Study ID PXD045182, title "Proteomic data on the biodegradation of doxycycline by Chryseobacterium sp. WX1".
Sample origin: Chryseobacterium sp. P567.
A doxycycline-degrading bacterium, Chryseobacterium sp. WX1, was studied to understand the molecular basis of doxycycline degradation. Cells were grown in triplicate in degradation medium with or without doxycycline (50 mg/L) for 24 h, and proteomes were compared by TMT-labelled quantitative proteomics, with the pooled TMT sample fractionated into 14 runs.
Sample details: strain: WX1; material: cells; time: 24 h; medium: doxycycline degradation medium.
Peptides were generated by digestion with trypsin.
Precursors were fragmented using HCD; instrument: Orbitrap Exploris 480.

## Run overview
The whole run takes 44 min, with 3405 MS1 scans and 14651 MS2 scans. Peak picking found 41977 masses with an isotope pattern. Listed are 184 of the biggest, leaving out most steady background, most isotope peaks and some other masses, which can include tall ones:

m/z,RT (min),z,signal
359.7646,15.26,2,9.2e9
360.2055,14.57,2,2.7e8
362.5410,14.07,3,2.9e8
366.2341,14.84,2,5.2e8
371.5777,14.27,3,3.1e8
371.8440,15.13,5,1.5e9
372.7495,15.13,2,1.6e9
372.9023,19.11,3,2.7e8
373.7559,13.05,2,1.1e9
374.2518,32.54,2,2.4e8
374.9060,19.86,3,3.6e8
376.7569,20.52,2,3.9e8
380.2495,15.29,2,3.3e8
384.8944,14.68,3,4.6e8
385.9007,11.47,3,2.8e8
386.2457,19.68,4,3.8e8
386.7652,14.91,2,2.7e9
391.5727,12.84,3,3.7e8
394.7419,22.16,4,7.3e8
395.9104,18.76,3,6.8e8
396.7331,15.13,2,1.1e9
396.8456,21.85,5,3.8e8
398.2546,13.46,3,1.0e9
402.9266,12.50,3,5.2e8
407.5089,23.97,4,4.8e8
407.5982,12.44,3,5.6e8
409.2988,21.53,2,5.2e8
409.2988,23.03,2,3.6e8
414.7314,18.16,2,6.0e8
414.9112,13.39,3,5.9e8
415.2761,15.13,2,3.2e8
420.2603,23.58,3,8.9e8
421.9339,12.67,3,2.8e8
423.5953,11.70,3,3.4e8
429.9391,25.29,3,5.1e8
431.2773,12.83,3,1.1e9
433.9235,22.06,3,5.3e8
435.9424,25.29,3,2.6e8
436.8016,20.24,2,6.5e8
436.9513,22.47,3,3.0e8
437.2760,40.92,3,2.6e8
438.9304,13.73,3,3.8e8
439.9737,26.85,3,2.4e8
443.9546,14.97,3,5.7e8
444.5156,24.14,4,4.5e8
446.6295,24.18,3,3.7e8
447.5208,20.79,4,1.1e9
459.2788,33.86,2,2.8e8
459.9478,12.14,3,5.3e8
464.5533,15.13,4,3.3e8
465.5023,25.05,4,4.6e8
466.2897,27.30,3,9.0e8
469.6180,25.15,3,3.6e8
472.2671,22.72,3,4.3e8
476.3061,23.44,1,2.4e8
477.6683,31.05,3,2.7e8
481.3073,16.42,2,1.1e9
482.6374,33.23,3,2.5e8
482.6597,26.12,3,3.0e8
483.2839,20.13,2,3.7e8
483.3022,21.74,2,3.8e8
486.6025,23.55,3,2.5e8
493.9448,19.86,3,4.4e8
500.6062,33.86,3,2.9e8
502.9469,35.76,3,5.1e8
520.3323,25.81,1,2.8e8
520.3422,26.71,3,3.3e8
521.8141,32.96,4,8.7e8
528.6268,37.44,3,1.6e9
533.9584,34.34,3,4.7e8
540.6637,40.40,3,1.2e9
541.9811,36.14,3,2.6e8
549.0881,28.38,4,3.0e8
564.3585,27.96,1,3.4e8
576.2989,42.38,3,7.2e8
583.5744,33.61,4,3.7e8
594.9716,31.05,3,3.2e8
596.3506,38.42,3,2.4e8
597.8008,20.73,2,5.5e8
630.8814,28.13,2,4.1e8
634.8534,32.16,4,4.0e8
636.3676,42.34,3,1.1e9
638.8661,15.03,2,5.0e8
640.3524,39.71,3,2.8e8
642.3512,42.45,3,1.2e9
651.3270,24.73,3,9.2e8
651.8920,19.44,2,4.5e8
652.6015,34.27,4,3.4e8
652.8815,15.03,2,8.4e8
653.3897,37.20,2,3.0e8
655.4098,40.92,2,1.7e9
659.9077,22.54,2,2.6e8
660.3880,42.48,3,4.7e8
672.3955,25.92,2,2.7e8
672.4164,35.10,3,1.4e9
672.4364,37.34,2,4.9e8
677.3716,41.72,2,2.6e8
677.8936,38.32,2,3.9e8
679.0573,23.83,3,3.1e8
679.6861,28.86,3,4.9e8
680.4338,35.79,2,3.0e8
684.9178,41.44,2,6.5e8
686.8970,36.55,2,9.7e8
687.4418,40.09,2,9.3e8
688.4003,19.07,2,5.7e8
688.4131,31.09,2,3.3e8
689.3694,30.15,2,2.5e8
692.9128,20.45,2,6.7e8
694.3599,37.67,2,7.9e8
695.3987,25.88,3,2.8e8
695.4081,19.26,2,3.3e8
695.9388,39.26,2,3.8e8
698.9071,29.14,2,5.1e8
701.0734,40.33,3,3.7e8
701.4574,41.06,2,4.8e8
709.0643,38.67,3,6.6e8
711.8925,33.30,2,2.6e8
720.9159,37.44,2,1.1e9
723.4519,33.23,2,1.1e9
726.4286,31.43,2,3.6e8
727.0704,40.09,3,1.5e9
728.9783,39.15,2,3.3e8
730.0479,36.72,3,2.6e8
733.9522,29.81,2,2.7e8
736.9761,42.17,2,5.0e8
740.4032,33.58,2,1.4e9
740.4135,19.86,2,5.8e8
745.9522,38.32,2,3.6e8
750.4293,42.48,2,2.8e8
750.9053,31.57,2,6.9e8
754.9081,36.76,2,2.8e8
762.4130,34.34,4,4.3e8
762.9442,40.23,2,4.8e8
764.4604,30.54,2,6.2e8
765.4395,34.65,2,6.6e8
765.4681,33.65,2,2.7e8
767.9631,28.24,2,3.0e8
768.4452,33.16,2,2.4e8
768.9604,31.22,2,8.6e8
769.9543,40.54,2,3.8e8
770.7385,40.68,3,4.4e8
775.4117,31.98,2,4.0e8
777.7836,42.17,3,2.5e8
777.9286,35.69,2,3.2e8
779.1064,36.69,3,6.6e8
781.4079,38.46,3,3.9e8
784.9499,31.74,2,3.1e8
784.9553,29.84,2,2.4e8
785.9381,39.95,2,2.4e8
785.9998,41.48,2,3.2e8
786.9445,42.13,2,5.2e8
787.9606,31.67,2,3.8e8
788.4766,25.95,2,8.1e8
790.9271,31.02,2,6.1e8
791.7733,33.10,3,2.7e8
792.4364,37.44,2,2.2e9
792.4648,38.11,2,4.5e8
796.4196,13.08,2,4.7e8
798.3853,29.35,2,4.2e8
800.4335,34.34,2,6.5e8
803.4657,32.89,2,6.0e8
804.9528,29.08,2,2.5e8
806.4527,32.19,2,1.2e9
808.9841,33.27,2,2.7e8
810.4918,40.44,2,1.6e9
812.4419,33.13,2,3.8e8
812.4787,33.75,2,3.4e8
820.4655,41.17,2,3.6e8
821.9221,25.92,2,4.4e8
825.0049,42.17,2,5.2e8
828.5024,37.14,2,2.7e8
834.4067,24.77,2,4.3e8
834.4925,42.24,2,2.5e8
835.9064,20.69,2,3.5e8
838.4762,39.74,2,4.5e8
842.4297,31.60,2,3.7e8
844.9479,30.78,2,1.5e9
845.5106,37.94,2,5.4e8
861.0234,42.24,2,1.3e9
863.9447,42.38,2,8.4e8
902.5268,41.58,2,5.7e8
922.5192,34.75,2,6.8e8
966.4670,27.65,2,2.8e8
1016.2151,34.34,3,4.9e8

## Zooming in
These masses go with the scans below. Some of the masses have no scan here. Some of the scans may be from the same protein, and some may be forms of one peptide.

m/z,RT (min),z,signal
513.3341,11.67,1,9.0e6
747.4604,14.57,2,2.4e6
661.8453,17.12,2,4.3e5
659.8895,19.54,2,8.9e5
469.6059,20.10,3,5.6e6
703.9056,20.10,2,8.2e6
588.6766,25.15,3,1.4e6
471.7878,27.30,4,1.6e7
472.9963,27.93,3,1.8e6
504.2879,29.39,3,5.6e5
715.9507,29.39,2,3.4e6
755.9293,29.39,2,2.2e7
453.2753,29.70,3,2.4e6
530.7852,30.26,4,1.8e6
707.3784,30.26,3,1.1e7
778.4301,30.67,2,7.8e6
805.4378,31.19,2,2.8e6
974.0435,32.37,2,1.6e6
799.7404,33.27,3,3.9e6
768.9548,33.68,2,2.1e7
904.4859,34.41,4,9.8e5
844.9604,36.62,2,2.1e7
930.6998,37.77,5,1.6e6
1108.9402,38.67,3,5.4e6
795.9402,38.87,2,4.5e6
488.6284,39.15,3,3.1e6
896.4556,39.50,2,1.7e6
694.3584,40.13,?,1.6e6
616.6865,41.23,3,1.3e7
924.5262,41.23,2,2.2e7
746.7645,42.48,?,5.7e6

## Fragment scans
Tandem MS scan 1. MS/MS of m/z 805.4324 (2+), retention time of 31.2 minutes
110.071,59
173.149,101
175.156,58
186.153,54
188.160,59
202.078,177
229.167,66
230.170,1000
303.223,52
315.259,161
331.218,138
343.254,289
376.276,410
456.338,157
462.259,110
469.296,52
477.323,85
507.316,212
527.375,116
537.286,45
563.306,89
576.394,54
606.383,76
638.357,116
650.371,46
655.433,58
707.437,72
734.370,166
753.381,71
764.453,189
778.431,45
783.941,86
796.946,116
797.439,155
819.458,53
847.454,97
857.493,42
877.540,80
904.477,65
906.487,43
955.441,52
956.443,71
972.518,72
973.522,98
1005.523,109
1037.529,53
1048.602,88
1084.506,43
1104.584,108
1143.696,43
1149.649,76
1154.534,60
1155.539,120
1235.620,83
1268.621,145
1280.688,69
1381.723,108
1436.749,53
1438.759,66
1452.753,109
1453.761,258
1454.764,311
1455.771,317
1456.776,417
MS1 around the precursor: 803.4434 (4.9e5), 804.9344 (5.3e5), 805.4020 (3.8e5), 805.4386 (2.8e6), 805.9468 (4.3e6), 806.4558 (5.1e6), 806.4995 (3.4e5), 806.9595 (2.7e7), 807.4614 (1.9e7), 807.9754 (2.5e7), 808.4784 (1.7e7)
Annotated peaks:
ion	m/z
cleaved tag	230.170
a1	315.259
b1	343.254
y1	376.276
b2	456.338
y2	507.316
b3	527.375
y3	638.357
b4	655.433
y4	753.381
b6	857.493
y6	955.441
b7	972.518
y8	1154.534
First choice: [TMT6plex]-IIAQSDDMMK[TMT6plex]
Confidence: strong
Source protein: Glycosyltransferase (EU348_15770, A0A411DQD9, Chryseobacterium indologenes)

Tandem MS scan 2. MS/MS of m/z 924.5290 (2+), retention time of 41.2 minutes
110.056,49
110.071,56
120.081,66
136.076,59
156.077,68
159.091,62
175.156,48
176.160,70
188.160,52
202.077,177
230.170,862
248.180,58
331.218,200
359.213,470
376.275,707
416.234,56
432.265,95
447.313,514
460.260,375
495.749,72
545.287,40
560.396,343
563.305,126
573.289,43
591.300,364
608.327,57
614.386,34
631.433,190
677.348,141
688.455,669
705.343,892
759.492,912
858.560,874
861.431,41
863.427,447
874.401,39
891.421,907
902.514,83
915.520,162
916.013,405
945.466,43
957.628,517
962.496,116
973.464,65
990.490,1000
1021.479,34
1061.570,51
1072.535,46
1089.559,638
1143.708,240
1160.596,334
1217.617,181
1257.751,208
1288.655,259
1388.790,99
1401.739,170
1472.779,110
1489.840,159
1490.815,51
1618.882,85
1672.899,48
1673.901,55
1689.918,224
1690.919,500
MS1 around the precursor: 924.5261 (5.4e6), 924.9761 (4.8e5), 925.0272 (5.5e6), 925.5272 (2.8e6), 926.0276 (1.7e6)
Annotated peaks:
ion	m/z
immonium W	159.091
cleaved tag	230.170
a1	331.218
b1	359.213
y1	376.275
a2	432.265
y2	447.313
b2	460.260
y3	560.396
a3	563.305
b3-H2O	573.289
b3	591.300
y4	631.433
a4	677.348
y5	688.455
b4	705.343
y6	759.492
y7	858.560
a5	863.427
b5-NH3	874.401
b5	891.421
p-H2O²⁺	915.520
p-NH3²⁺	916.013
y8	957.628
a6	962.496
b6-NH3	973.464
b6	990.490
a7	1061.570
b7-NH3	1072.535
b7	1089.559
y9	1143.708
b8	1160.596
b9	1217.617
y10	1257.751
b10	1288.655
y11	1388.790
b11	1401.739
b12	1472.779
y12	1489.840
First choice: [TMT6plex]-ETMNWVVAGALAK[TMT6plex]
Confidence: very strong
Source protein: Chorismate synthase (aroC, A0A411DKH2, Chryseobacterium indologenes)

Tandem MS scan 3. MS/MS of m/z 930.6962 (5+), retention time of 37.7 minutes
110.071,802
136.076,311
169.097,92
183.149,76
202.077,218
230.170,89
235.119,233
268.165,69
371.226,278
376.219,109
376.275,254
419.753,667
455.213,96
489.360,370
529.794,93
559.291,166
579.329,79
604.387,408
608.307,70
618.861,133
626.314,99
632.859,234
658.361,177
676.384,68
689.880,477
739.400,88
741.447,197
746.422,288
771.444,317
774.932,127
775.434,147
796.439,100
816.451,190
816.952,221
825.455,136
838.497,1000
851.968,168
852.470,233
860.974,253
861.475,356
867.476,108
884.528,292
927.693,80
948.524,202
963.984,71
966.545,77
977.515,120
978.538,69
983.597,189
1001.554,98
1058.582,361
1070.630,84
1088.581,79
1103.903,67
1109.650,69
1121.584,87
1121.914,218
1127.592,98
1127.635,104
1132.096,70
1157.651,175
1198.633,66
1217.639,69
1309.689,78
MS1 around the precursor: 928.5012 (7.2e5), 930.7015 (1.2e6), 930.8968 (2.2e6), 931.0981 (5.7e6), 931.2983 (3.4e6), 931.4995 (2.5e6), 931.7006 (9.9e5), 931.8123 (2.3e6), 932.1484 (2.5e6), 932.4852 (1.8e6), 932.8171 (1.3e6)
Annotated peaks:
ion	m/z
immonium H	110.071
immonium Y	136.076
int. AP	169.097
cleaved tag	230.170
int. HP	235.119
int. PAV	268.165
y4²⁺	371.226
y1	376.275
y5²⁺	419.753
int. PIED	455.213
y2	489.360
y7²⁺	529.794
b3	559.291
y8²⁺	579.329
y3	604.387
b10²⁺	632.859
b4	658.361
b11²⁺	689.880
y4	741.447
b12²⁺	746.422
b5	771.444
b13²⁺	774.932
b13²⁺ isotope	775.434
b14-H2O²⁺	816.451
b14-H2O²⁺ isotope	816.952
b14²⁺	825.455
y5	838.497
b15-H2O²⁺	851.968
b15-H2O²⁺ isotope	852.470
b15²⁺	860.974
b15²⁺ isotope	861.475
b6	884.528
y16²⁺	948.524
b7	983.597
y6	1001.554
y7	1058.582
b8	1070.630
b9-H2O	1109.650
y8	1157.651
First choice: [TMT6plex]-VDDVIIVSGHNLGTAPIEDSINQHPAVAESAIVGYPHDIK[TMT6plex]
Confidence: very strong
Source protein: Acetate--CoA ligase (acs, A0A411DN85, Chryseobacterium indologenes)

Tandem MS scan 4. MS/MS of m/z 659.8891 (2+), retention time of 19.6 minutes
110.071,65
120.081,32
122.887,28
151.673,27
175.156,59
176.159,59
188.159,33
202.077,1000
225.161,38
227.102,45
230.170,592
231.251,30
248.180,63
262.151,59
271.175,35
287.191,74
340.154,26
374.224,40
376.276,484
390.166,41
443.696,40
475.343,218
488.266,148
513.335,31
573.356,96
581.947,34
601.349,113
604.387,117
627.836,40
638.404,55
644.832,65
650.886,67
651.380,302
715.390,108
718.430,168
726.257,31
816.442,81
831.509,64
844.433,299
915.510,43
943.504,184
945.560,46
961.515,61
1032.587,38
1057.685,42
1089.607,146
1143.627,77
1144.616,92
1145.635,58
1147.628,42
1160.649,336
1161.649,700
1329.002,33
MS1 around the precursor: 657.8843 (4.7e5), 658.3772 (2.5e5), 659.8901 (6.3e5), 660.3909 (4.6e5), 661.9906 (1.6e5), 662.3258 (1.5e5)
Annotated peaks:
ion	m/z
cleaved tag	230.170
b1	287.191
b2	374.224
y1	376.276
y2	475.343
b3	488.266
a4	573.356
b4	601.349
y3	604.387
p-H2O²⁺	650.886
p-NH3²⁺	651.380
b5	715.390
y4	718.430
a6	816.442
y5	831.509
b6	844.433
a7	915.510
b7	943.504
y6	945.560
y7	1032.587
First choice: [TMT6plex]-GSNLNEVK[TMT6plex]
Confidence: very strong
Source protein: NAD-dependent epimerase/dehydratase family protein (EU348_03700, A0A411DIW4, Chryseobacterium indologenes)

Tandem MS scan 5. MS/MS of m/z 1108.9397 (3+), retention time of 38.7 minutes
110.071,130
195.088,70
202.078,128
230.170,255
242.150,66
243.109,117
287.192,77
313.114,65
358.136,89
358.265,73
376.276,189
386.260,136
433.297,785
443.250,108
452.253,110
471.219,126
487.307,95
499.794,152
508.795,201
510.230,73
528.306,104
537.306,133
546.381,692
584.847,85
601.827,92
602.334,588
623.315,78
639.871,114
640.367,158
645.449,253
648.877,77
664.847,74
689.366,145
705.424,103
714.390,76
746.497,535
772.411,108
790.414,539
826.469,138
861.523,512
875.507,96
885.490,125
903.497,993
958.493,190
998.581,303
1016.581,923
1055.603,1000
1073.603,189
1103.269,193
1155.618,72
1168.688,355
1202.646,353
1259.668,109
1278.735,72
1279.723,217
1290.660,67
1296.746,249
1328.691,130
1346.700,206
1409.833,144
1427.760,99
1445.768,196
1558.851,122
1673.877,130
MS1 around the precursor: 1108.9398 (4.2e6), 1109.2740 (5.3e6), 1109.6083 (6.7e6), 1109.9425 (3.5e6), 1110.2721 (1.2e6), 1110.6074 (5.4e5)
Annotated peaks:
ion	m/z
immonium H	110.071
int. GH	195.088
cleaved tag	230.170
int. QI	242.150
int. NQ	243.109
b1	287.192
int. DNQ	358.136
a2	358.265
y1	376.276
b2	386.260
y2	433.297
int. LDNQ	471.219
b3	487.307
y7²⁺	499.794
y8²⁺	528.306
y3	546.381
y9²⁺	584.847
b4	602.334
y10-H2O²⁺	639.871
y10-NH3²⁺	640.367
y4	645.449
y10²⁺	648.877
b5	689.366
y11²⁺	705.424
y5	746.497
b6	790.414
y13²⁺	826.469
y6	861.523
a7	875.507
b7-H2O	885.490
b7	903.497
y7	998.581
b8	1016.581
y8	1055.603
b9	1073.603
p-NH3³⁺	1103.269
y9	1168.688
b10	1202.646
b11	1259.668
y10-H2O	1278.735
y10-NH3	1279.723
y10	1296.746
b12-H2O	1328.691
b12	1346.700
y11	1409.833
b13-H2O	1427.760
b13	1445.768
b14	1558.851
b15	1673.877
First choice: [TMT6plex]-GVTDSTIIGEGSVLDNQIQIGHDTVIGK[TMT6plex]
Confidence: moderate
Next best: [TMT6plex]-GVTDSTLIGEGSVLDNQIQIGHDTVIGK[TMT6plex], very weak
Source protein: UDP-3-O-[3-hydroxymyristoyl] glucosamine N-acyltransferase (SAMN05421785_11453, A0A1N7QNZ7, Chryseobacterium gambrini)

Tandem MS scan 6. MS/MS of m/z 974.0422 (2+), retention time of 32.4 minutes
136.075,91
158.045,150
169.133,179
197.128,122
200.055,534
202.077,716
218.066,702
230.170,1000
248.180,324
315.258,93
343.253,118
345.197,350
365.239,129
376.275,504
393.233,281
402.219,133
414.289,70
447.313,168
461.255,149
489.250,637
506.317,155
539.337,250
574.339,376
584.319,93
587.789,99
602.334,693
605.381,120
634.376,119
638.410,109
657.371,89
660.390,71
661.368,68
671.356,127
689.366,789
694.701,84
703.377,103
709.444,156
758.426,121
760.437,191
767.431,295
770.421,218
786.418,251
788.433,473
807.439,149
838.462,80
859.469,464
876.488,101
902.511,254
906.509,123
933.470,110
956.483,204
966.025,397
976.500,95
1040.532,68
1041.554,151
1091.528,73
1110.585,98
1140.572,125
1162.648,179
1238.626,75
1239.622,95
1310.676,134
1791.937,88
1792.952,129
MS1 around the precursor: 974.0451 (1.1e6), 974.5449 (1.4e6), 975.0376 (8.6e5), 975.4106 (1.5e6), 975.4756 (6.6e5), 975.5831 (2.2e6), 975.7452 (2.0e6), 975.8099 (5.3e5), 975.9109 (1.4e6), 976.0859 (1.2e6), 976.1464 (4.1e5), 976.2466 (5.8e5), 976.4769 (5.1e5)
Annotated peaks:
ion	m/z
immonium Y	136.075
cleaved tag	230.170
a1	365.239
y1	376.275
b1	393.233
b2	506.317
y2	539.337
b3	634.376
y3	638.410
y4	709.444
b6	976.500
b8	1238.626
b8 isotope	1239.622
First choice: [TMT6plex]-YLQNNNYVAVYK[TMT6plex]
Confidence: strong
Source protein: Insulinase family protein (EU348_21315, A0A411DTD9, Chryseobacterium indologenes)

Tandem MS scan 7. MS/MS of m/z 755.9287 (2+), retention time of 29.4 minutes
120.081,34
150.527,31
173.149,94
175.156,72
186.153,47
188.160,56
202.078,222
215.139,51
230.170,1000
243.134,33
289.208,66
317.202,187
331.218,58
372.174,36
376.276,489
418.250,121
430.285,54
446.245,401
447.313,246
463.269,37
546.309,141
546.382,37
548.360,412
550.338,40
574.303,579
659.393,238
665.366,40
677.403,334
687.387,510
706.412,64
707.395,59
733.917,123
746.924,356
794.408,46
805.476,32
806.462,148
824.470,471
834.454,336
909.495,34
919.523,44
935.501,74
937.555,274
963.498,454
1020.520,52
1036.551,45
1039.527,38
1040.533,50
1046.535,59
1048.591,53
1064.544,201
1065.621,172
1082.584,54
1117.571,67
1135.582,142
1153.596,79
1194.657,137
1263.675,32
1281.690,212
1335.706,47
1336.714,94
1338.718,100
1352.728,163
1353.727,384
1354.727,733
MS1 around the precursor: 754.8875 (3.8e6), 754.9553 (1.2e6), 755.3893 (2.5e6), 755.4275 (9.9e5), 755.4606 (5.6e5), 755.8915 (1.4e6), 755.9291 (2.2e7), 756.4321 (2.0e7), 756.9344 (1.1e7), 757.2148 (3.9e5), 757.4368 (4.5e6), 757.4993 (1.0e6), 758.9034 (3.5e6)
Annotated peaks:
ion	m/z
immonium F	120.081
cleaved tag	230.170
a1	289.208
b1	317.202
y1	376.276
a2	418.250
y2-NH3	430.285
b2	446.245
y2	447.313
a3	546.309
y3	548.360
b3	574.303
y4-H2O	659.393
y4	677.403
b4	687.387
p-H2O²⁺	746.924
y5-H2O	806.462
y5	824.470
b5	834.454
a6	935.501
y6	937.555
b6	963.498
a7	1036.551
b7-H2O	1046.535
y7-NH3	1048.591
b7	1064.544
y7	1065.621
b8-H2O	1117.571
b8	1135.582
y8	1194.657
First choice: [TMT6plex]-SEQLFETAK[TMT6plex]
Confidence: very strong
Source protein: Insulinase family protein (EU348_21315, A0A411DTD9, Chryseobacterium indologenes)

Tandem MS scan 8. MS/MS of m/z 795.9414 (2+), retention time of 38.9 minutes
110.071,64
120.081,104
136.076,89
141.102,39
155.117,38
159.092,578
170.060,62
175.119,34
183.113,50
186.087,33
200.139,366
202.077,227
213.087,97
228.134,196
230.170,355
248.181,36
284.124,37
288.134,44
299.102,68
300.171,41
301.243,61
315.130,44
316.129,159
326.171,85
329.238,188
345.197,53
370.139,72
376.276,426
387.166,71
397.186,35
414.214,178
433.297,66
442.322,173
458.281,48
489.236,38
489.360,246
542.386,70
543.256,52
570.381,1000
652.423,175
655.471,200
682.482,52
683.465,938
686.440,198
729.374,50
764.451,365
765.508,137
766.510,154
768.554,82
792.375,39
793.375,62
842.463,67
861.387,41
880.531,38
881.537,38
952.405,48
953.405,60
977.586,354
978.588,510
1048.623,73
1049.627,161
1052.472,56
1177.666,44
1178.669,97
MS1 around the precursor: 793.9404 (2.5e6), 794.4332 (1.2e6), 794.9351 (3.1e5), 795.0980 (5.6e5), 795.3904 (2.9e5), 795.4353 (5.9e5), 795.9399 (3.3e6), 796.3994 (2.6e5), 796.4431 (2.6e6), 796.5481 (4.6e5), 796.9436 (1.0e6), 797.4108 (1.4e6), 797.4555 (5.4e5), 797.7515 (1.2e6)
Annotated peaks:
ion	m/z
immonium Y	136.076
immonium W	159.092
a2	200.139
b2	228.134
cleaved tag	230.170
int. APD	284.124
int. PDL	326.171
y1	376.276
int. WEA	387.166
b3-NH3	397.186
b3	414.214
int. PDLY	489.236
y2	489.360
b4	543.256
y3	652.423
y4	765.508
y5	880.531
y5 isotope	881.537
y6	977.586
y7	1048.623
y8	1177.666
First choice: NLWEAPDLYIK[TMT6plex]
Confidence: very strong
Source protein: S9 family peptidase (EU348_06390, A0A411DKF9, Chryseobacterium indologenes)

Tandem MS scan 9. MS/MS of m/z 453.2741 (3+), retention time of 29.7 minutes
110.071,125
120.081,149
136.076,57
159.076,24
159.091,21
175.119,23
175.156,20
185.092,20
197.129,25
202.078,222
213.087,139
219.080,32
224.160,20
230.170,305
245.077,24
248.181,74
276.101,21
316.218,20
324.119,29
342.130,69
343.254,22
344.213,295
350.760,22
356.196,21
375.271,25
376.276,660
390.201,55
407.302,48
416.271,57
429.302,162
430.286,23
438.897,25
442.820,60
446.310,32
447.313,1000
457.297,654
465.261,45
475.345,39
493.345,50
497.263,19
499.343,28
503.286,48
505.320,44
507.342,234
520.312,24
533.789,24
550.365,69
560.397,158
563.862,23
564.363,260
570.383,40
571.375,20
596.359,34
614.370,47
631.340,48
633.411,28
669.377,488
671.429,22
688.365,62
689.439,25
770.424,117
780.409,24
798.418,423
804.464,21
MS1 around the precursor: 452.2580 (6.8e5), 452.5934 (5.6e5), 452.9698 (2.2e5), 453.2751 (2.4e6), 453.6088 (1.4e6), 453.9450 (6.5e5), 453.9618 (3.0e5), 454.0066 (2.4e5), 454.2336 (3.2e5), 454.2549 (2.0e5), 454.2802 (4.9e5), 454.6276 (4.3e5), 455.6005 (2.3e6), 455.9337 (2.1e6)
Annotated peaks:
ion	m/z
int. PD-CO	185.092
int. PD	213.087
y2²⁺	224.160
cleaved tag	230.170
int. DE	245.077
a1	316.218
int. PDE-H2O	324.119
int. PDE	342.130
b1	344.213
y1	376.276
a2	429.302
y2-NH3	430.286
y2	447.313
b2	457.297
y3	560.397
b4	669.377
y4-H2O	671.429
y4	689.439
a5	770.424
b5-H2O	780.409
b5	798.418
y5	804.464
First choice: [TMT6plex]-NLPDELAK[TMT6plex]
Confidence: very strong
Source protein: Peptidase (EU348_10985, A0A411DMT2, Chryseobacterium indologenes)

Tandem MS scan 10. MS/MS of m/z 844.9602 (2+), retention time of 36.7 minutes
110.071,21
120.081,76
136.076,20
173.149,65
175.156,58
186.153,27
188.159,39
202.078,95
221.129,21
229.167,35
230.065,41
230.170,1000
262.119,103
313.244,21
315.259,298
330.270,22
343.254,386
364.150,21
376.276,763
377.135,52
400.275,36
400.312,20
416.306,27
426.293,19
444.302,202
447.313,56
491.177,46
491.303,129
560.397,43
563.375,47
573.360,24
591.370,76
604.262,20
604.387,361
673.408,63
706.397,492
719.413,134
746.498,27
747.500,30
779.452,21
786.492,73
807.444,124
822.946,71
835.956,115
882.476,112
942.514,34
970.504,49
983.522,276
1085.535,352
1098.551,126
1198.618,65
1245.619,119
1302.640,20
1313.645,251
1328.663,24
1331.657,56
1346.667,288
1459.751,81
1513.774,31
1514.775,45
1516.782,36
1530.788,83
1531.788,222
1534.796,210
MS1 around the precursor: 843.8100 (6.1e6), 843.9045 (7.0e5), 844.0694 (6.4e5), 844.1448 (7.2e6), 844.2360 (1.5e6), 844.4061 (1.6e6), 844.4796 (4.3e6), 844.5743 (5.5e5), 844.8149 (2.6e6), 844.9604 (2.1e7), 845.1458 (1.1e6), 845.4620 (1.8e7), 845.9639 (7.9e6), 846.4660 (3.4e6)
Annotated peaks:
ion	m/z
immonium F	120.081
immonium Y	136.076
cleaved tag	230.170
a1	315.259
b1	343.254
int. TFD	364.150
y1	376.276
a2	416.306
b2-H2O	426.293
b2	444.302
y2	491.303
a3	563.375
b3-H2O	573.360
b3	591.370
y3	604.387
b4	706.397
y4	719.413
a5	779.452
b5	807.444
p-H2O²⁺	835.956
y5	882.476
a6	942.514
b6	970.504
y6	983.522
b7	1085.535
y7	1098.551
b8	1198.618
y8	1245.619
b9	1313.645
y9-H2O	1328.663
y9	1346.667
First choice: [TMT6plex]-ITFDTYDLDK[TMT6plex]
Confidence: very strong
Source protein: S9 family peptidase (EU348_06390, A0A411DKF9, Chryseobacterium indologenes)

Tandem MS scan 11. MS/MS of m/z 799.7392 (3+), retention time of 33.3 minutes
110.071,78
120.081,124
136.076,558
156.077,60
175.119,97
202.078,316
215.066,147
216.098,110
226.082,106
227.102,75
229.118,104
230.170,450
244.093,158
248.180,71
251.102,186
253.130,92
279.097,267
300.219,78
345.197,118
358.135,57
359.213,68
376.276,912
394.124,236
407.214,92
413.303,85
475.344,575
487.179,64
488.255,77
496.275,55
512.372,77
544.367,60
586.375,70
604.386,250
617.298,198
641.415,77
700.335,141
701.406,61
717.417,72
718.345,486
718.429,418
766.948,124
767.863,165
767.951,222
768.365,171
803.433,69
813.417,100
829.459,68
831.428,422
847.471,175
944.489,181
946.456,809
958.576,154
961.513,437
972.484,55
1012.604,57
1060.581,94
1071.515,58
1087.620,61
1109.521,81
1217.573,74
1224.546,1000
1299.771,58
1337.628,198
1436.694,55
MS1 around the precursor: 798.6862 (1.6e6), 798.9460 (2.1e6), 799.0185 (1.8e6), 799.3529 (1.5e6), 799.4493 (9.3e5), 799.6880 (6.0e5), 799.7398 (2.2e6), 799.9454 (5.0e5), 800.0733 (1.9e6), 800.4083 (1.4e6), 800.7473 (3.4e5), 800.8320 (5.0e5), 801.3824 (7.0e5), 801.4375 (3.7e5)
Annotated peaks:
ion	m/z
immonium Y	136.076
int. NE-CO	216.098
int. NE-H2O	226.082
int. ID	229.118
cleaved tag	230.170
int. NE	244.093
int. DY-CO	251.102
int. DY	279.097
int. NEN	358.135
b1	359.213
y1	376.276
int. DYD	394.124
y2	475.344
int. NENE	487.179
b2	488.255
y3-H2O	586.375
y3	604.386
b3	617.298
b4-H2O	700.335
y4-NH3	701.406
b4	718.345
y4	718.429
a5	803.433
b5-H2O	813.417
y5-H2O	829.459
b5	831.428
y5	847.471
y6-NH3	944.489
b6	946.456
y6	961.513
y7	1060.581
b7	1109.521
b8	1224.546
b9	1337.628
b10	1436.694
First choice: [TMT6plex]-EEETIDYDLVNENEVK[TMT6plex]
Confidence: very strong
Source protein: tRNA pseudouridine synthase C (EU348_17930, A0A411DRJ8, Chryseobacterium indologenes)

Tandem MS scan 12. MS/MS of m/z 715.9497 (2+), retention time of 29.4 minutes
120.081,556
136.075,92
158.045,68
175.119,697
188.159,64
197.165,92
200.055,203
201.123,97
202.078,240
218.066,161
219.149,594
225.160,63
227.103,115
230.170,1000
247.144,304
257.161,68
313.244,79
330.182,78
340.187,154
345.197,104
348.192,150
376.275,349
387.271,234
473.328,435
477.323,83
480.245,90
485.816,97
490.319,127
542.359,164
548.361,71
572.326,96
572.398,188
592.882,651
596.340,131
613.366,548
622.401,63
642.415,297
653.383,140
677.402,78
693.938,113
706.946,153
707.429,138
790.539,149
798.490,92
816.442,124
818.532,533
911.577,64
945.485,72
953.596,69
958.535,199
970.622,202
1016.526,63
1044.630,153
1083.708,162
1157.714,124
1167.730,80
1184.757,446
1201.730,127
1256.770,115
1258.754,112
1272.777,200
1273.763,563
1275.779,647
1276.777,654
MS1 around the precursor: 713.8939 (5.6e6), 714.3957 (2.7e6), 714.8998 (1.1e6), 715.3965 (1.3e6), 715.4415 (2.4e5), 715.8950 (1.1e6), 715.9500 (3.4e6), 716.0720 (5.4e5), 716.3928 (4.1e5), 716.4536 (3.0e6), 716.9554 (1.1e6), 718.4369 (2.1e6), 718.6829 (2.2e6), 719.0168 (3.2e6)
Annotated peaks:
ion	m/z
immonium F	120.081
y1	175.119
int. VT	201.123
a2	219.149
int. PE	227.103
cleaved tag	230.170
b2	247.144
y2-NH3	257.161
b3-H2O	330.182
int. PEI	340.187
b3	348.192
y3	387.271
y6²⁺	485.816
y7²⁺	542.359
int. TLK[TMT6plex]	572.398
y8²⁺	592.882
y5-NH3	596.340
y5	613.366
y9²⁺	642.415
p-H2O²⁺	706.946
a5	790.539
b5	818.532
y6-NH3	953.596
y6	970.622
b7	1044.630
y7	1083.708
b8	1157.714
y8-NH3	1167.730
y8	1184.757
b9	1256.770
First choice: FVTLK[TMT6plex]PEIVR
Confidence: very strong
Source protein: Ecotin (EU348_02910, A0A411DIG8, Chryseobacterium indologenes)

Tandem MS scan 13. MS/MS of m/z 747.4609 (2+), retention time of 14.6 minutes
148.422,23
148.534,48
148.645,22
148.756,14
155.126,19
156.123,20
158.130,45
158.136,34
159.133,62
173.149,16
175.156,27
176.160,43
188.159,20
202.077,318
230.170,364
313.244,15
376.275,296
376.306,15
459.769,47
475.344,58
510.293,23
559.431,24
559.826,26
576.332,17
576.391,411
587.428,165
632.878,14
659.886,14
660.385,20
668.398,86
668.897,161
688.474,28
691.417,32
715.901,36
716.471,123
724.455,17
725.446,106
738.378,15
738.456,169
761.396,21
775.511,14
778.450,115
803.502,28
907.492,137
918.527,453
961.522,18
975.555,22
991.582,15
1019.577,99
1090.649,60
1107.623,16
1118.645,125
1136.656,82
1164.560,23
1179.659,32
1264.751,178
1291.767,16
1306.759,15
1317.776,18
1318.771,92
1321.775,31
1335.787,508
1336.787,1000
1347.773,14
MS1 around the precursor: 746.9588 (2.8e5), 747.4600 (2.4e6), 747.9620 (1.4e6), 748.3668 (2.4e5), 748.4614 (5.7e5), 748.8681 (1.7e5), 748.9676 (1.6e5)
Annotated peaks:
ion	m/z
cleaved tag	230.170
y1	376.275
b4²⁺	459.769
y2	475.344
b5²⁺	510.293
a1	559.431
b6²⁺	559.826
y3	576.391
b1	587.428
a2	688.474
y4	691.417
b2	716.471
p-H2O²⁺	738.456
a3	775.511
y5	778.450
b3	803.502
y6	907.492
b4	918.527
a5	991.582
b5	1019.577
a6	1090.649
b6	1118.645
First choice: [TMT6plex]-K[TMT6plex]ESDTVK[TMT6plex]
Confidence: very strong
Source protein: Chorismate synthase (aroC, A0A411DKH2, Chryseobacterium indologenes)

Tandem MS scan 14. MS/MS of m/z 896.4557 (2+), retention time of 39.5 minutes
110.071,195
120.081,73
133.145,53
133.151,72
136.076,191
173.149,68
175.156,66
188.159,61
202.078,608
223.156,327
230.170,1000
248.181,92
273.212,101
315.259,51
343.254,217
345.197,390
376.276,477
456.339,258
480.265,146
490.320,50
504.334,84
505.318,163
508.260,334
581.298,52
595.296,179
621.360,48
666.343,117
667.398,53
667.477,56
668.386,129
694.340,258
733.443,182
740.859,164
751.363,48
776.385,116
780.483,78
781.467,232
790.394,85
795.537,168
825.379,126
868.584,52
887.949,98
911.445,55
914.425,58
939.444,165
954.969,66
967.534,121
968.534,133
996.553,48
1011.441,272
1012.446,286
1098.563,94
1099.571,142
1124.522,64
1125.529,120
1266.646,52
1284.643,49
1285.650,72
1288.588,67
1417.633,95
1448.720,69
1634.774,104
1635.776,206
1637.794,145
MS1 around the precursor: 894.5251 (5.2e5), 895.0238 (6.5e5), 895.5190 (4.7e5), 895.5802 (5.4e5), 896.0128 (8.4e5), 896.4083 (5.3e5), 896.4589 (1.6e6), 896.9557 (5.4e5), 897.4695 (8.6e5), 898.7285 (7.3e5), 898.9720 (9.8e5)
Annotated peaks:
ion	m/z
immonium Y	136.076
cleaved tag	230.170
b1	345.197
y1	376.276
a2	480.265
y2	505.318
b2	508.260
a3	666.343
y3	668.386
b3	694.340
y4	781.467
b4	825.379
p-NH3²⁺	887.949
y6	967.534
y6 isotope	968.534
b6	1011.441
b6 isotope	1012.446
y7	1098.563
b7	1124.522
y8-H2O	1266.646
y8	1284.643
y8 isotope	1285.650
First choice: [TMT6plex]-DYWMADLYEK[TMT6plex]
Confidence: very strong
Source protein: Acetate--CoA ligase (acs, A0A411DN85, Chryseobacterium indologenes)

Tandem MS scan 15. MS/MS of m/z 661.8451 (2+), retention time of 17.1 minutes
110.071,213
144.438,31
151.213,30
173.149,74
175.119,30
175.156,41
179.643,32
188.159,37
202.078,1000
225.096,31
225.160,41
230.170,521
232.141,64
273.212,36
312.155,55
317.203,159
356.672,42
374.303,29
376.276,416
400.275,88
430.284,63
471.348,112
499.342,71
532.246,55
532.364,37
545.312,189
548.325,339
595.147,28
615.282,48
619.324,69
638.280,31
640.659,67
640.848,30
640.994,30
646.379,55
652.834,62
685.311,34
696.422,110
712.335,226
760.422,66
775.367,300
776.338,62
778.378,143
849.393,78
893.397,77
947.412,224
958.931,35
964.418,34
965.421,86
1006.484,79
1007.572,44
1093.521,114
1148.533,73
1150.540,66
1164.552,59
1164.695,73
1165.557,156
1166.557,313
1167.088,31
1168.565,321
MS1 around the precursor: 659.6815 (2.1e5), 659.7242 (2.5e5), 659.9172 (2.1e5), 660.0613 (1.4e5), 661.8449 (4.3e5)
Annotated peaks:
ion	m/z
cleaved tag	230.170
b1	317.203
y1	376.276
b2	430.284
b3	545.312
y3	548.325
p-H2O²⁺	652.834
b5	775.367
y5	778.378
y6	893.397
b7	947.412
y7	1006.484
First choice: [TMT6plex]-SLDDDGDK[TMT6plex]
Confidence: strong
Source protein: Insulinase family protein (EU348_21315, A0A411DTD9, Chryseobacterium indologenes)
Likely also present: [TMT6plex]-AVVM[Oxidation]NPVDHPM[Oxidation]GGGEGR, 3+, precursor 661.99. Ions: y1 175.119, y2 232.141, b2 400.275, b3 499.342, y6 532.246, b4 646.379, b5 760.422, y8 776.338

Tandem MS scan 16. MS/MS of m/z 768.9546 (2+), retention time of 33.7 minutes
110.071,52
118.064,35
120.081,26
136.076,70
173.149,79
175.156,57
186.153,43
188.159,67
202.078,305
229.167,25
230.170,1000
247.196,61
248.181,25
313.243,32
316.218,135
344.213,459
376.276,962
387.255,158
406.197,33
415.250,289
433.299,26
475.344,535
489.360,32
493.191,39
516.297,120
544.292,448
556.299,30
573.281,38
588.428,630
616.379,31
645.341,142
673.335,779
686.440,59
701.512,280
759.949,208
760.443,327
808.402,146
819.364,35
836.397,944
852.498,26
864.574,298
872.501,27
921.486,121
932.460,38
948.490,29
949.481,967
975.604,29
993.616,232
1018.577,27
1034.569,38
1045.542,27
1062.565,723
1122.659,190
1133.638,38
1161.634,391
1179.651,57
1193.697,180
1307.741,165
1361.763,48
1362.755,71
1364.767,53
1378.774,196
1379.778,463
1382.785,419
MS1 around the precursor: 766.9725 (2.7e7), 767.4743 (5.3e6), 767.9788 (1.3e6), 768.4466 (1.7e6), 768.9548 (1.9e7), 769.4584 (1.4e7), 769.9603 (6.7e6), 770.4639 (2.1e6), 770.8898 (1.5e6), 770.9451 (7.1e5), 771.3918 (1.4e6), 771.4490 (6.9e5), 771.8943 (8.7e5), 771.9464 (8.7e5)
Annotated peaks:
ion	m/z
immonium Y	136.076
cleaved tag	230.170
a1	316.218
b1	344.213
y1	376.276
a2	387.255
int. EYI	406.197
b2	415.250
y2	475.344
int. AEEY	493.191
a3	516.297
b3	544.292
y3	588.428
a4	645.341
b4	673.335
y4	701.512
p-H2O²⁺	759.949
p-NH3²⁺	760.443
a5	808.402
b5-NH3	819.364
b5	836.397
y5	864.574
a6	921.486
b6-NH3	932.460
b6	949.481
y6-H2O	975.604
y6	993.616
a7	1034.569
b7-NH3	1045.542
b7	1062.565
y7	1122.659
a8	1133.638
b8	1161.634
y8	1193.697
First choice: [TMT6plex]-NAEEYILVK[TMT6plex]
Confidence: very strong
Source protein: a variant or close relative of S9 family peptidase (EU348_06390, A0A411DKF9, Chryseobacterium indologenes)

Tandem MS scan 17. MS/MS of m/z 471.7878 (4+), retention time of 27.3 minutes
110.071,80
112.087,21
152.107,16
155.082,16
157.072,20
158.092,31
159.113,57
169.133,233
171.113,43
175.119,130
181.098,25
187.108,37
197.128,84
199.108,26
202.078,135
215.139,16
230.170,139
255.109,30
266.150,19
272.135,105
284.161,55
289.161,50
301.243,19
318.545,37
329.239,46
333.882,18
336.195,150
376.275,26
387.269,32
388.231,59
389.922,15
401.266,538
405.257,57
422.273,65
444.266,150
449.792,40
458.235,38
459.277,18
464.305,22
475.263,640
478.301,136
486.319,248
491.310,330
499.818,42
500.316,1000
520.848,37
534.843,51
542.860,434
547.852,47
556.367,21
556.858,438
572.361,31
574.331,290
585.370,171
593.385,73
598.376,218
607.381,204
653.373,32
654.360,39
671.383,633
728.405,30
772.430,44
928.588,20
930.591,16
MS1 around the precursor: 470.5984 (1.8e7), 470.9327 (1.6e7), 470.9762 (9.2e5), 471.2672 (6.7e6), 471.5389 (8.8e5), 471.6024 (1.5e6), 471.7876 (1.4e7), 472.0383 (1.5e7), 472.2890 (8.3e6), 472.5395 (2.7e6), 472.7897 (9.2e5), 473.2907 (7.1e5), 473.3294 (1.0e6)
Annotated peaks:
ion	m/z
immonium R-NH3	112.087
y1-NH3	158.092
int. VS-CO	159.113
int. PV-CO	169.133
int. PT-CO	171.113
y1	175.119
int. PT-H2O	181.098
int. VS	187.108
int. PV	197.128
int. PT	199.108
int. TI	215.139
cleaved tag	230.170
int. PVS-H2O	266.150
y2-NH3	272.135
int. PVS	284.161
y2	289.161
a1	301.243
b1	329.239
y6²⁺	336.195
y3	388.231
b3²⁺	401.266
b2	444.266
b4²⁺	449.792
y4-NH3	458.235
y4	475.263
b5-H2O²⁺	491.310
b5²⁺	500.316
b6-H2O²⁺	547.852
int. K[TMT6plex]PT	556.367
b6²⁺	556.858
y5	574.331
b7-H2O²⁺	598.376
b7²⁺	607.381
y6-H2O	653.373
y6-NH3	654.360
y6	671.383
y7	772.430
First choice: [TMT6plex]-VDK[TMT6plex]PTITPVSVNR
Confidence: very strong
Source protein: Insulinase family protein (EU348_21315, A0A411DTD9, Chryseobacterium indologenes)

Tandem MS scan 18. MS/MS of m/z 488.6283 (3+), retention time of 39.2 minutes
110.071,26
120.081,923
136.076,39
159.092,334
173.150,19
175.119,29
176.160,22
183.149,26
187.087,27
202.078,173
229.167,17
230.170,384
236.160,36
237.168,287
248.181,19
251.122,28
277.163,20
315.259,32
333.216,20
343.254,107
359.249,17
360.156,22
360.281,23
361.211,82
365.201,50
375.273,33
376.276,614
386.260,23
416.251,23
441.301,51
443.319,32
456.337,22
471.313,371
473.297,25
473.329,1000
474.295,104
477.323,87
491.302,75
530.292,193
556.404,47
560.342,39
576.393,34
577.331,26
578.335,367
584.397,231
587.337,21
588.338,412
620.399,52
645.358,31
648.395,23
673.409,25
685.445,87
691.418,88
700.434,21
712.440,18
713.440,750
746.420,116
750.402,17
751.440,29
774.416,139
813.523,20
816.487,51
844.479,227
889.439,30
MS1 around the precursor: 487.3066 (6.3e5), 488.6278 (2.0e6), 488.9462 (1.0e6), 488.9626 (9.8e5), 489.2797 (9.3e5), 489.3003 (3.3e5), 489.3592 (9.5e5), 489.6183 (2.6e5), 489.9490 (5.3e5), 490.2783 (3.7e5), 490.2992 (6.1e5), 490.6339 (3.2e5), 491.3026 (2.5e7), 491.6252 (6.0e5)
Annotated peaks:
ion	m/z
immonium F	120.081
cleaved tag	230.170
y2²⁺	237.168
a1	315.259
b1	343.254
y1-NH3	359.249
y1	376.276
a2	443.319
b2	471.313
y2	473.329
a3	556.404
b3	584.397
y3	620.399
a4	685.445
b4	713.440
y4	751.440
a5	816.487
b5	844.479
First choice: [TMT6plex]-LQIEMFPK[TMT6plex]
Confidence: very strong
Source protein: Ecotin (EU348_02910, A0A411DIG8, Chryseobacterium indologenes)

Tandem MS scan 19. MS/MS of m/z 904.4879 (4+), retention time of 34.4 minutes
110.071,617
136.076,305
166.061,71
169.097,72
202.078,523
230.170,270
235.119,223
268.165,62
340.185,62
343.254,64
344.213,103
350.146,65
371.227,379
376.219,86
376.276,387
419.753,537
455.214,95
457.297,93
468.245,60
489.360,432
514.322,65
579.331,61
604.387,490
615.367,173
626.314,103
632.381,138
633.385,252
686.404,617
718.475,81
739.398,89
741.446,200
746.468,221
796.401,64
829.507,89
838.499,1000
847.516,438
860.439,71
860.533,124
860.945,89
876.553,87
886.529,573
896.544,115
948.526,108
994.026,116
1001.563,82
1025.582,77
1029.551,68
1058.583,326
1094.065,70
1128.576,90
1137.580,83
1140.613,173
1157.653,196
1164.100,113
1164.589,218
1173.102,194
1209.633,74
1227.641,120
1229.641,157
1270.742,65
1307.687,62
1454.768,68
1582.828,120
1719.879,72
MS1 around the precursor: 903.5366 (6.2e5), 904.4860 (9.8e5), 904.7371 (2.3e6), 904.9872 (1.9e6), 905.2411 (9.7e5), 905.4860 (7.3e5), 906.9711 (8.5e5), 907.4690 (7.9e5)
Against scan 3, the neutral mass is about 1034.52 Da lighter. Recurring here: that scan's y4²⁺, y5, y5²⁺, y6, y7, y8, y8²⁺ and y16²⁺.
Annotated peaks:
ion	m/z
immonium H	110.071
immonium Y	136.076
int. AP	169.097
cleaved tag	230.170
int. HP	235.119
int. PAV	268.165
int. PIE	340.185
b1	344.213
int. PHD	350.146
y4²⁺	371.227
y1	376.276
y5²⁺	419.753
int. PIED	455.214
b2	457.297
int. PAVAE	468.245
y2	489.360
b3	514.322
y8²⁺	579.331
y3	604.387
b4	615.367
b5	686.404
y4	741.446
y5	838.499
b7	896.544
y16²⁺	948.526
b17²⁺	994.026
y6	1001.563
b8	1025.582
b18²⁺	1029.551
y7	1058.583
b19²⁺	1094.065
b20-H2O²⁺	1128.576
b20²⁺	1137.580
b9	1140.613
y8	1157.653
b21-H2O²⁺	1164.100
b21-NH3²⁺	1164.589
b21²⁺	1173.102
b10-H2O	1209.633
b10	1227.641
b22²⁺	1229.641
y9	1270.742
b24²⁺	1307.687
b12	1454.768
b13	1582.828
b14	1719.879
First choice: [TMT6plex]-NLGTAPIEDSINQHPAVAESAIVGYPHDIK[TMT6plex]
Confidence: very strong
Source protein: Acetate--CoA ligase (acs, A0A411DN85, Chryseobacterium indologenes)

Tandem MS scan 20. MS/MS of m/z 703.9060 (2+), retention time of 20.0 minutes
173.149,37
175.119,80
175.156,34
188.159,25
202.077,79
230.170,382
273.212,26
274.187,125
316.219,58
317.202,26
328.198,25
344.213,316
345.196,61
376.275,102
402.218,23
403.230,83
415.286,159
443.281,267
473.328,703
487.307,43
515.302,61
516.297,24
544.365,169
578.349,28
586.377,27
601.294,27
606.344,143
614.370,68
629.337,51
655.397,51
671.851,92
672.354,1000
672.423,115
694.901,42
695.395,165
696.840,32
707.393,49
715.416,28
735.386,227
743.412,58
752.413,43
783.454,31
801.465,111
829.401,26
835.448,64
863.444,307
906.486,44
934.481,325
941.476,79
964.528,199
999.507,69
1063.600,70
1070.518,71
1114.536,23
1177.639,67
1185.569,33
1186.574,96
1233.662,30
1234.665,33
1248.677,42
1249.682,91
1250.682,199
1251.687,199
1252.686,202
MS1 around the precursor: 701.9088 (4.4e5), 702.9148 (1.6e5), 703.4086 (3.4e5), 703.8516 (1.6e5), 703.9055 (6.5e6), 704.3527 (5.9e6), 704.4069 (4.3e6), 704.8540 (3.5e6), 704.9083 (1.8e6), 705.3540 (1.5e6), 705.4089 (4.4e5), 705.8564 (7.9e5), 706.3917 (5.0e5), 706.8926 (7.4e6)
Annotated peaks:
ion	m/z
cleaved tag	230.170
a1	316.219
b1	344.213
y1	376.275
a2	415.286
b2	443.281
y2	473.328
y3	544.365
a3	578.349
b3	606.344
y4-NH3	655.397
y4	672.423
p-H2O²⁺	694.901
p-NH3²⁺	695.395
a4	707.393
b4	735.386
y5-H2O	783.454
y5	801.465
a5	835.448
b5	863.444
a6	906.486
b6	934.481
y6	964.528
y7	1063.600
First choice: [TMT6plex]-NVYEQAPK[TMT6plex]
Confidence: very strong
Source protein: Insulinase family protein (EU348_21315, A0A411DTD9, Chryseobacterium indologenes)
Likely also present: [TMT6plex]-DGIVEM[Oxidation]DEVR, 2+, precursor 704.35. Ions: y1 175.119, y2 274.187, b2 402.218, y3 403.230, b3 515.302, b4 614.370, b5 743.412

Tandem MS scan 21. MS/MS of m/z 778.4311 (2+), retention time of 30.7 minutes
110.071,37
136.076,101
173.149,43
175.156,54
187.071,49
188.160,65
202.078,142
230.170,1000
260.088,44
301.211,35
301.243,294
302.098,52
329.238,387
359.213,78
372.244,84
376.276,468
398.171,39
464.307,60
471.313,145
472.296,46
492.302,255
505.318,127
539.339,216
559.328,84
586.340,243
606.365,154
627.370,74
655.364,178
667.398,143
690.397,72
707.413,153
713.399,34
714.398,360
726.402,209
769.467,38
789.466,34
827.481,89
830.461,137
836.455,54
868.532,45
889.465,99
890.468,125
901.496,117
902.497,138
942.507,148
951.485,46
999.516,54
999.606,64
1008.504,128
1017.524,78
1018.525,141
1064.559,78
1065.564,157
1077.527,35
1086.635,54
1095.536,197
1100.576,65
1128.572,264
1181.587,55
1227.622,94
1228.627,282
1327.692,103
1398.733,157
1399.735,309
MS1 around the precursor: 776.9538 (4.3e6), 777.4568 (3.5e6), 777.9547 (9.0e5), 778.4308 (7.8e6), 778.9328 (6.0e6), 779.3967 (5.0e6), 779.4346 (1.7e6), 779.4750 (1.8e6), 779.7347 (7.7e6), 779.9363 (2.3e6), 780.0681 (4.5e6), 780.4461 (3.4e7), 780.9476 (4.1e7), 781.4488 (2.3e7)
Annotated peaks:
ion	m/z
immonium Y	136.076
cleaved tag	230.170
a1	301.243
b1	329.238
y1	376.276
int. YYA	398.171
a2	464.307
b2	492.302
y2	539.339
a3	627.370
b3	655.364
y3	667.398
b4	726.402
y4	830.461
b5	889.465
y5	901.496
b6-H2O	999.516
b6	1017.524
y6	1064.559
y7	1227.622
First choice: [TMT6plex]-VYYAYQYK[TMT6plex]
Confidence: very strong
Source protein: T9SS type A sorting domain-containing protein (EU348_12555, A0A411DNM8, Chryseobacterium indologenes)

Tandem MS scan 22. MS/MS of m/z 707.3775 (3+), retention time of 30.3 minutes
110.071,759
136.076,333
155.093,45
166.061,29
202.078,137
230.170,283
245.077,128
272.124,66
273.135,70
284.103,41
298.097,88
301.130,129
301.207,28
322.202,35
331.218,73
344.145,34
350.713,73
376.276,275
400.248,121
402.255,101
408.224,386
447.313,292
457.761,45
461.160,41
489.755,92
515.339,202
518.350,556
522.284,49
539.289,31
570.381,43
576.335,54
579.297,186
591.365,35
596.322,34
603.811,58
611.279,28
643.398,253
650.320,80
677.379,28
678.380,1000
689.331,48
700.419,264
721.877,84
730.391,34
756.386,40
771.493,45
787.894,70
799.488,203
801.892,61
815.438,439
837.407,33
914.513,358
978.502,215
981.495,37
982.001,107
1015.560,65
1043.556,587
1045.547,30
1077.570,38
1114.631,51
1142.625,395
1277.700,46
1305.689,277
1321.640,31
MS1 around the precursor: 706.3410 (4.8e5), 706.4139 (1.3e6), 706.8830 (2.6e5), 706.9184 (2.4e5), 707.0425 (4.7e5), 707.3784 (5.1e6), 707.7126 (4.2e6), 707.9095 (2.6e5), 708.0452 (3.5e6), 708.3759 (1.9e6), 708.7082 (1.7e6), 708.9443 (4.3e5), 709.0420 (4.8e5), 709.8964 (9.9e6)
Annotated peaks:
ion	m/z
immonium H	110.071
immonium Y	136.076
cleaved tag	230.170
int. DE	245.077
int. GVD	272.124
int. YH-CO	273.135
int. HC[Carbamidomethyl]	298.097
int. YH	301.130
b1	331.218
int. VDE	344.145
y1	376.276
b2	402.255
y5²⁺	408.224
y2	447.313
int. YHC[Carbamidomethyl]	461.160
y6²⁺	489.755
b3	515.339
y3	518.350
y7²⁺	539.289
y8²⁺	603.811
b4	643.398
y4	678.380
b5	700.419
b11²⁺	721.877
a6	771.493
b6	799.488
b12²⁺	801.892
y5	815.438
b13²⁺	837.407
b7	914.513
y6	978.502
a8	1015.560
b8	1043.556
y7	1077.570
a9	1114.631
b9	1142.625
a10	1277.700
b10	1305.689
y9	1321.640
First choice: [TMT6plex]-TALQGVDEVYHC[Carbamidomethyl]AAK[TMT6plex]
Confidence: very strong
Source protein: NAD-dependent epimerase/dehydratase family protein (EU348_03700, A0A411DIW4, Chryseobacterium indologenes)

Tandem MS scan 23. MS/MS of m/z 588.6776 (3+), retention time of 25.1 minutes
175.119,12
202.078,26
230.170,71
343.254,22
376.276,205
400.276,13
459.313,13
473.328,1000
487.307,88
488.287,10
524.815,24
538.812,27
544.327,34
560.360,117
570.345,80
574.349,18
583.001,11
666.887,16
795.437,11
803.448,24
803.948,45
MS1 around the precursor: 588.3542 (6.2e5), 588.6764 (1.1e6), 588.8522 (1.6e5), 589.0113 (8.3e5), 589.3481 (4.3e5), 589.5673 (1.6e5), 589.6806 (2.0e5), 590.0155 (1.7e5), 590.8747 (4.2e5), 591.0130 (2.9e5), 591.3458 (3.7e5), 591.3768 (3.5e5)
Annotated peaks:
ion	m/z
cleaved tag	230.170
y1	376.276
a3	459.313
b3	487.307
y7²⁺	538.812
b4	574.349
First choice: [TMT6plex]-GSISLNNRQSTK[TMT6plex] via the M+1 peak
Confidence: moderate

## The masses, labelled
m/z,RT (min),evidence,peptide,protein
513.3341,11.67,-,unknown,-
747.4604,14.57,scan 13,[TMT6plex]-K[TMT6plex]ESDTVK[TMT6plex],aroC
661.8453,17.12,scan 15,[TMT6plex]-SLDDDGDK[TMT6plex],Insulinase family protein (A0A411DTD9)
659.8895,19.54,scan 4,[TMT6plex]-GSNLNEVK[TMT6plex],NAD-dependent epimerase/dehydratase family protein (A0A411DIW4)
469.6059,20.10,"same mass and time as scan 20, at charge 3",[TMT6plex]-NVYEQAPK[TMT6plex],Insulinase family protein (A0A411DTD9)
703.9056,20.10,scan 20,[TMT6plex]-NVYEQAPK[TMT6plex],Insulinase family protein (A0A411DTD9)
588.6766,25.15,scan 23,[TMT6plex]-GSISLNNRQSTK[TMT6plex] via the M+1 peak (uncertain),-
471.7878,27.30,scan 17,[TMT6plex]-VDK[TMT6plex]PTITPVSVNR,Insulinase family protein (A0A411DTD9)
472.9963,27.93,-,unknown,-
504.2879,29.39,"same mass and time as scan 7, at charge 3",[TMT6plex]-SEQLFETAK[TMT6plex],Insulinase family protein (A0A411DTD9)
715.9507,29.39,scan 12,FVTLK[TMT6plex]PEIVR,Ecotin (A0A411DIG8)
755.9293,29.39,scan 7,[TMT6plex]-SEQLFETAK[TMT6plex],Insulinase family protein (A0A411DTD9)
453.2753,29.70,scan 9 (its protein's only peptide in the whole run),[TMT6plex]-NLPDELAK[TMT6plex],Peptidase (A0A411DMT2) (rests on one peptide)
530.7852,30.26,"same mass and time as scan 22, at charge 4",[TMT6plex]-TALQGVDEVYHC[Carbamidomethyl]AAK[TMT6plex],NAD-dependent epimerase/dehydratase family protein (A0A411DIW4)
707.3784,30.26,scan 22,[TMT6plex]-TALQGVDEVYHC[Carbamidomethyl]AAK[TMT6plex],NAD-dependent epimerase/dehydratase family protein (A0A411DIW4)
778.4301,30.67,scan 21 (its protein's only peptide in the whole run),[TMT6plex]-VYYAYQYK[TMT6plex],T9SS type A sorting domain-containing protein (A0A411DNM8) (rests on one peptide)
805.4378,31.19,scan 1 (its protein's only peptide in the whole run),[TMT6plex]-IIAQSDDMMK[TMT6plex],Glycosyltransferase (A0A411DQD9) (rests on one peptide)
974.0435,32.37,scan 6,[TMT6plex]-YLQNNNYVAVYK[TMT6plex],Insulinase family protein (A0A411DTD9)
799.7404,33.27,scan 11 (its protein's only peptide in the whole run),[TMT6plex]-EEETIDYDLVNENEVK[TMT6plex],tRNA pseudouridine synthase C (A0A411DRJ8) (rests on one peptide)
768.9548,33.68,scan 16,[TMT6plex]-NAEEYILVK[TMT6plex],a variant or close relative of S9 family peptidase (A0A411DKF9)
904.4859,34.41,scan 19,[TMT6plex]-NLGTAPIEDSINQHPAVAESAIVGYPHDIK[TMT6plex],acs
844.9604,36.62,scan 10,[TMT6plex]-ITFDTYDLDK[TMT6plex],S9 family peptidase (A0A411DKF9)
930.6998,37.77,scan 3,[TMT6plex]-VDDVIIVSGHNLGTAPIEDSINQHPAVAESAIVGYPHDIK[TMT6plex],acs
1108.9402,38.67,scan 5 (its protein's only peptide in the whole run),[TMT6plex]-GVTDSTIIGEGSVLDNQIQIGHDTVIGK[TMT6plex] (I or L uncertain),UDP-3-O-[3-hydroxymyristoyl] glucosamine N-acyltransferase (A0A1N7QNZ7) (rests on one peptide)
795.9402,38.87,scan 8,NLWEAPDLYIK[TMT6plex],S9 family peptidase (A0A411DKF9)
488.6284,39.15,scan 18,[TMT6plex]-LQIEMFPK[TMT6plex],Ecotin (A0A411DIG8)
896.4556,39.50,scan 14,[TMT6plex]-DYWMADLYEK[TMT6plex],acs
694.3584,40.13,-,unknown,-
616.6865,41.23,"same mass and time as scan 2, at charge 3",[TMT6plex]-ETMNWVVAGALAK[TMT6plex],aroC
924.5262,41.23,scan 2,[TMT6plex]-ETMNWVVAGALAK[TMT6plex],aroC
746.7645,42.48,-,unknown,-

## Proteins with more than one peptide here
- Scans 2 and 13: 2 peptides of Chorismate synthase (aroC, A0A411DKH2, Chryseobacterium indologenes). These scans cover residues 59-65 and 129-141 of its 356 residues.
- Scans 3, 14 and 19: 3 peptides of Acetate--CoA ligase (acs, A0A411DN85, Chryseobacterium indologenes). These scans cover residues 220-229 and 503-542 of its 635 residues.
- Scans 4 and 22: 2 peptides of NAD-dependent epimerase/dehydratase family protein (EU348_03700, A0A411DIW4, Chryseobacterium indologenes). These scans cover residues 33-40 and 72-86 of its 337 residues.
- Scans 6, 7, 15, 17 and 20: 5 peptides of Insulinase family protein (EU348_21315, A0A411DTD9, Chryseobacterium indologenes). These scans cover residues 225-232, 490-501, 512-524, 876-884 and 920-927 of its 979 residues.
- Scans 8, 10 and 16: 3 peptides of S9 family peptidase (EU348_06390, A0A411DKF9, Chryseobacterium indologenes) or of its close relatives.
- Scans 12 and 18: 2 peptides of Ecotin (EU348_02910, A0A411DIG8, Chryseobacterium indologenes). These scans cover residues 31-38 and 119-128 of its 162 residues.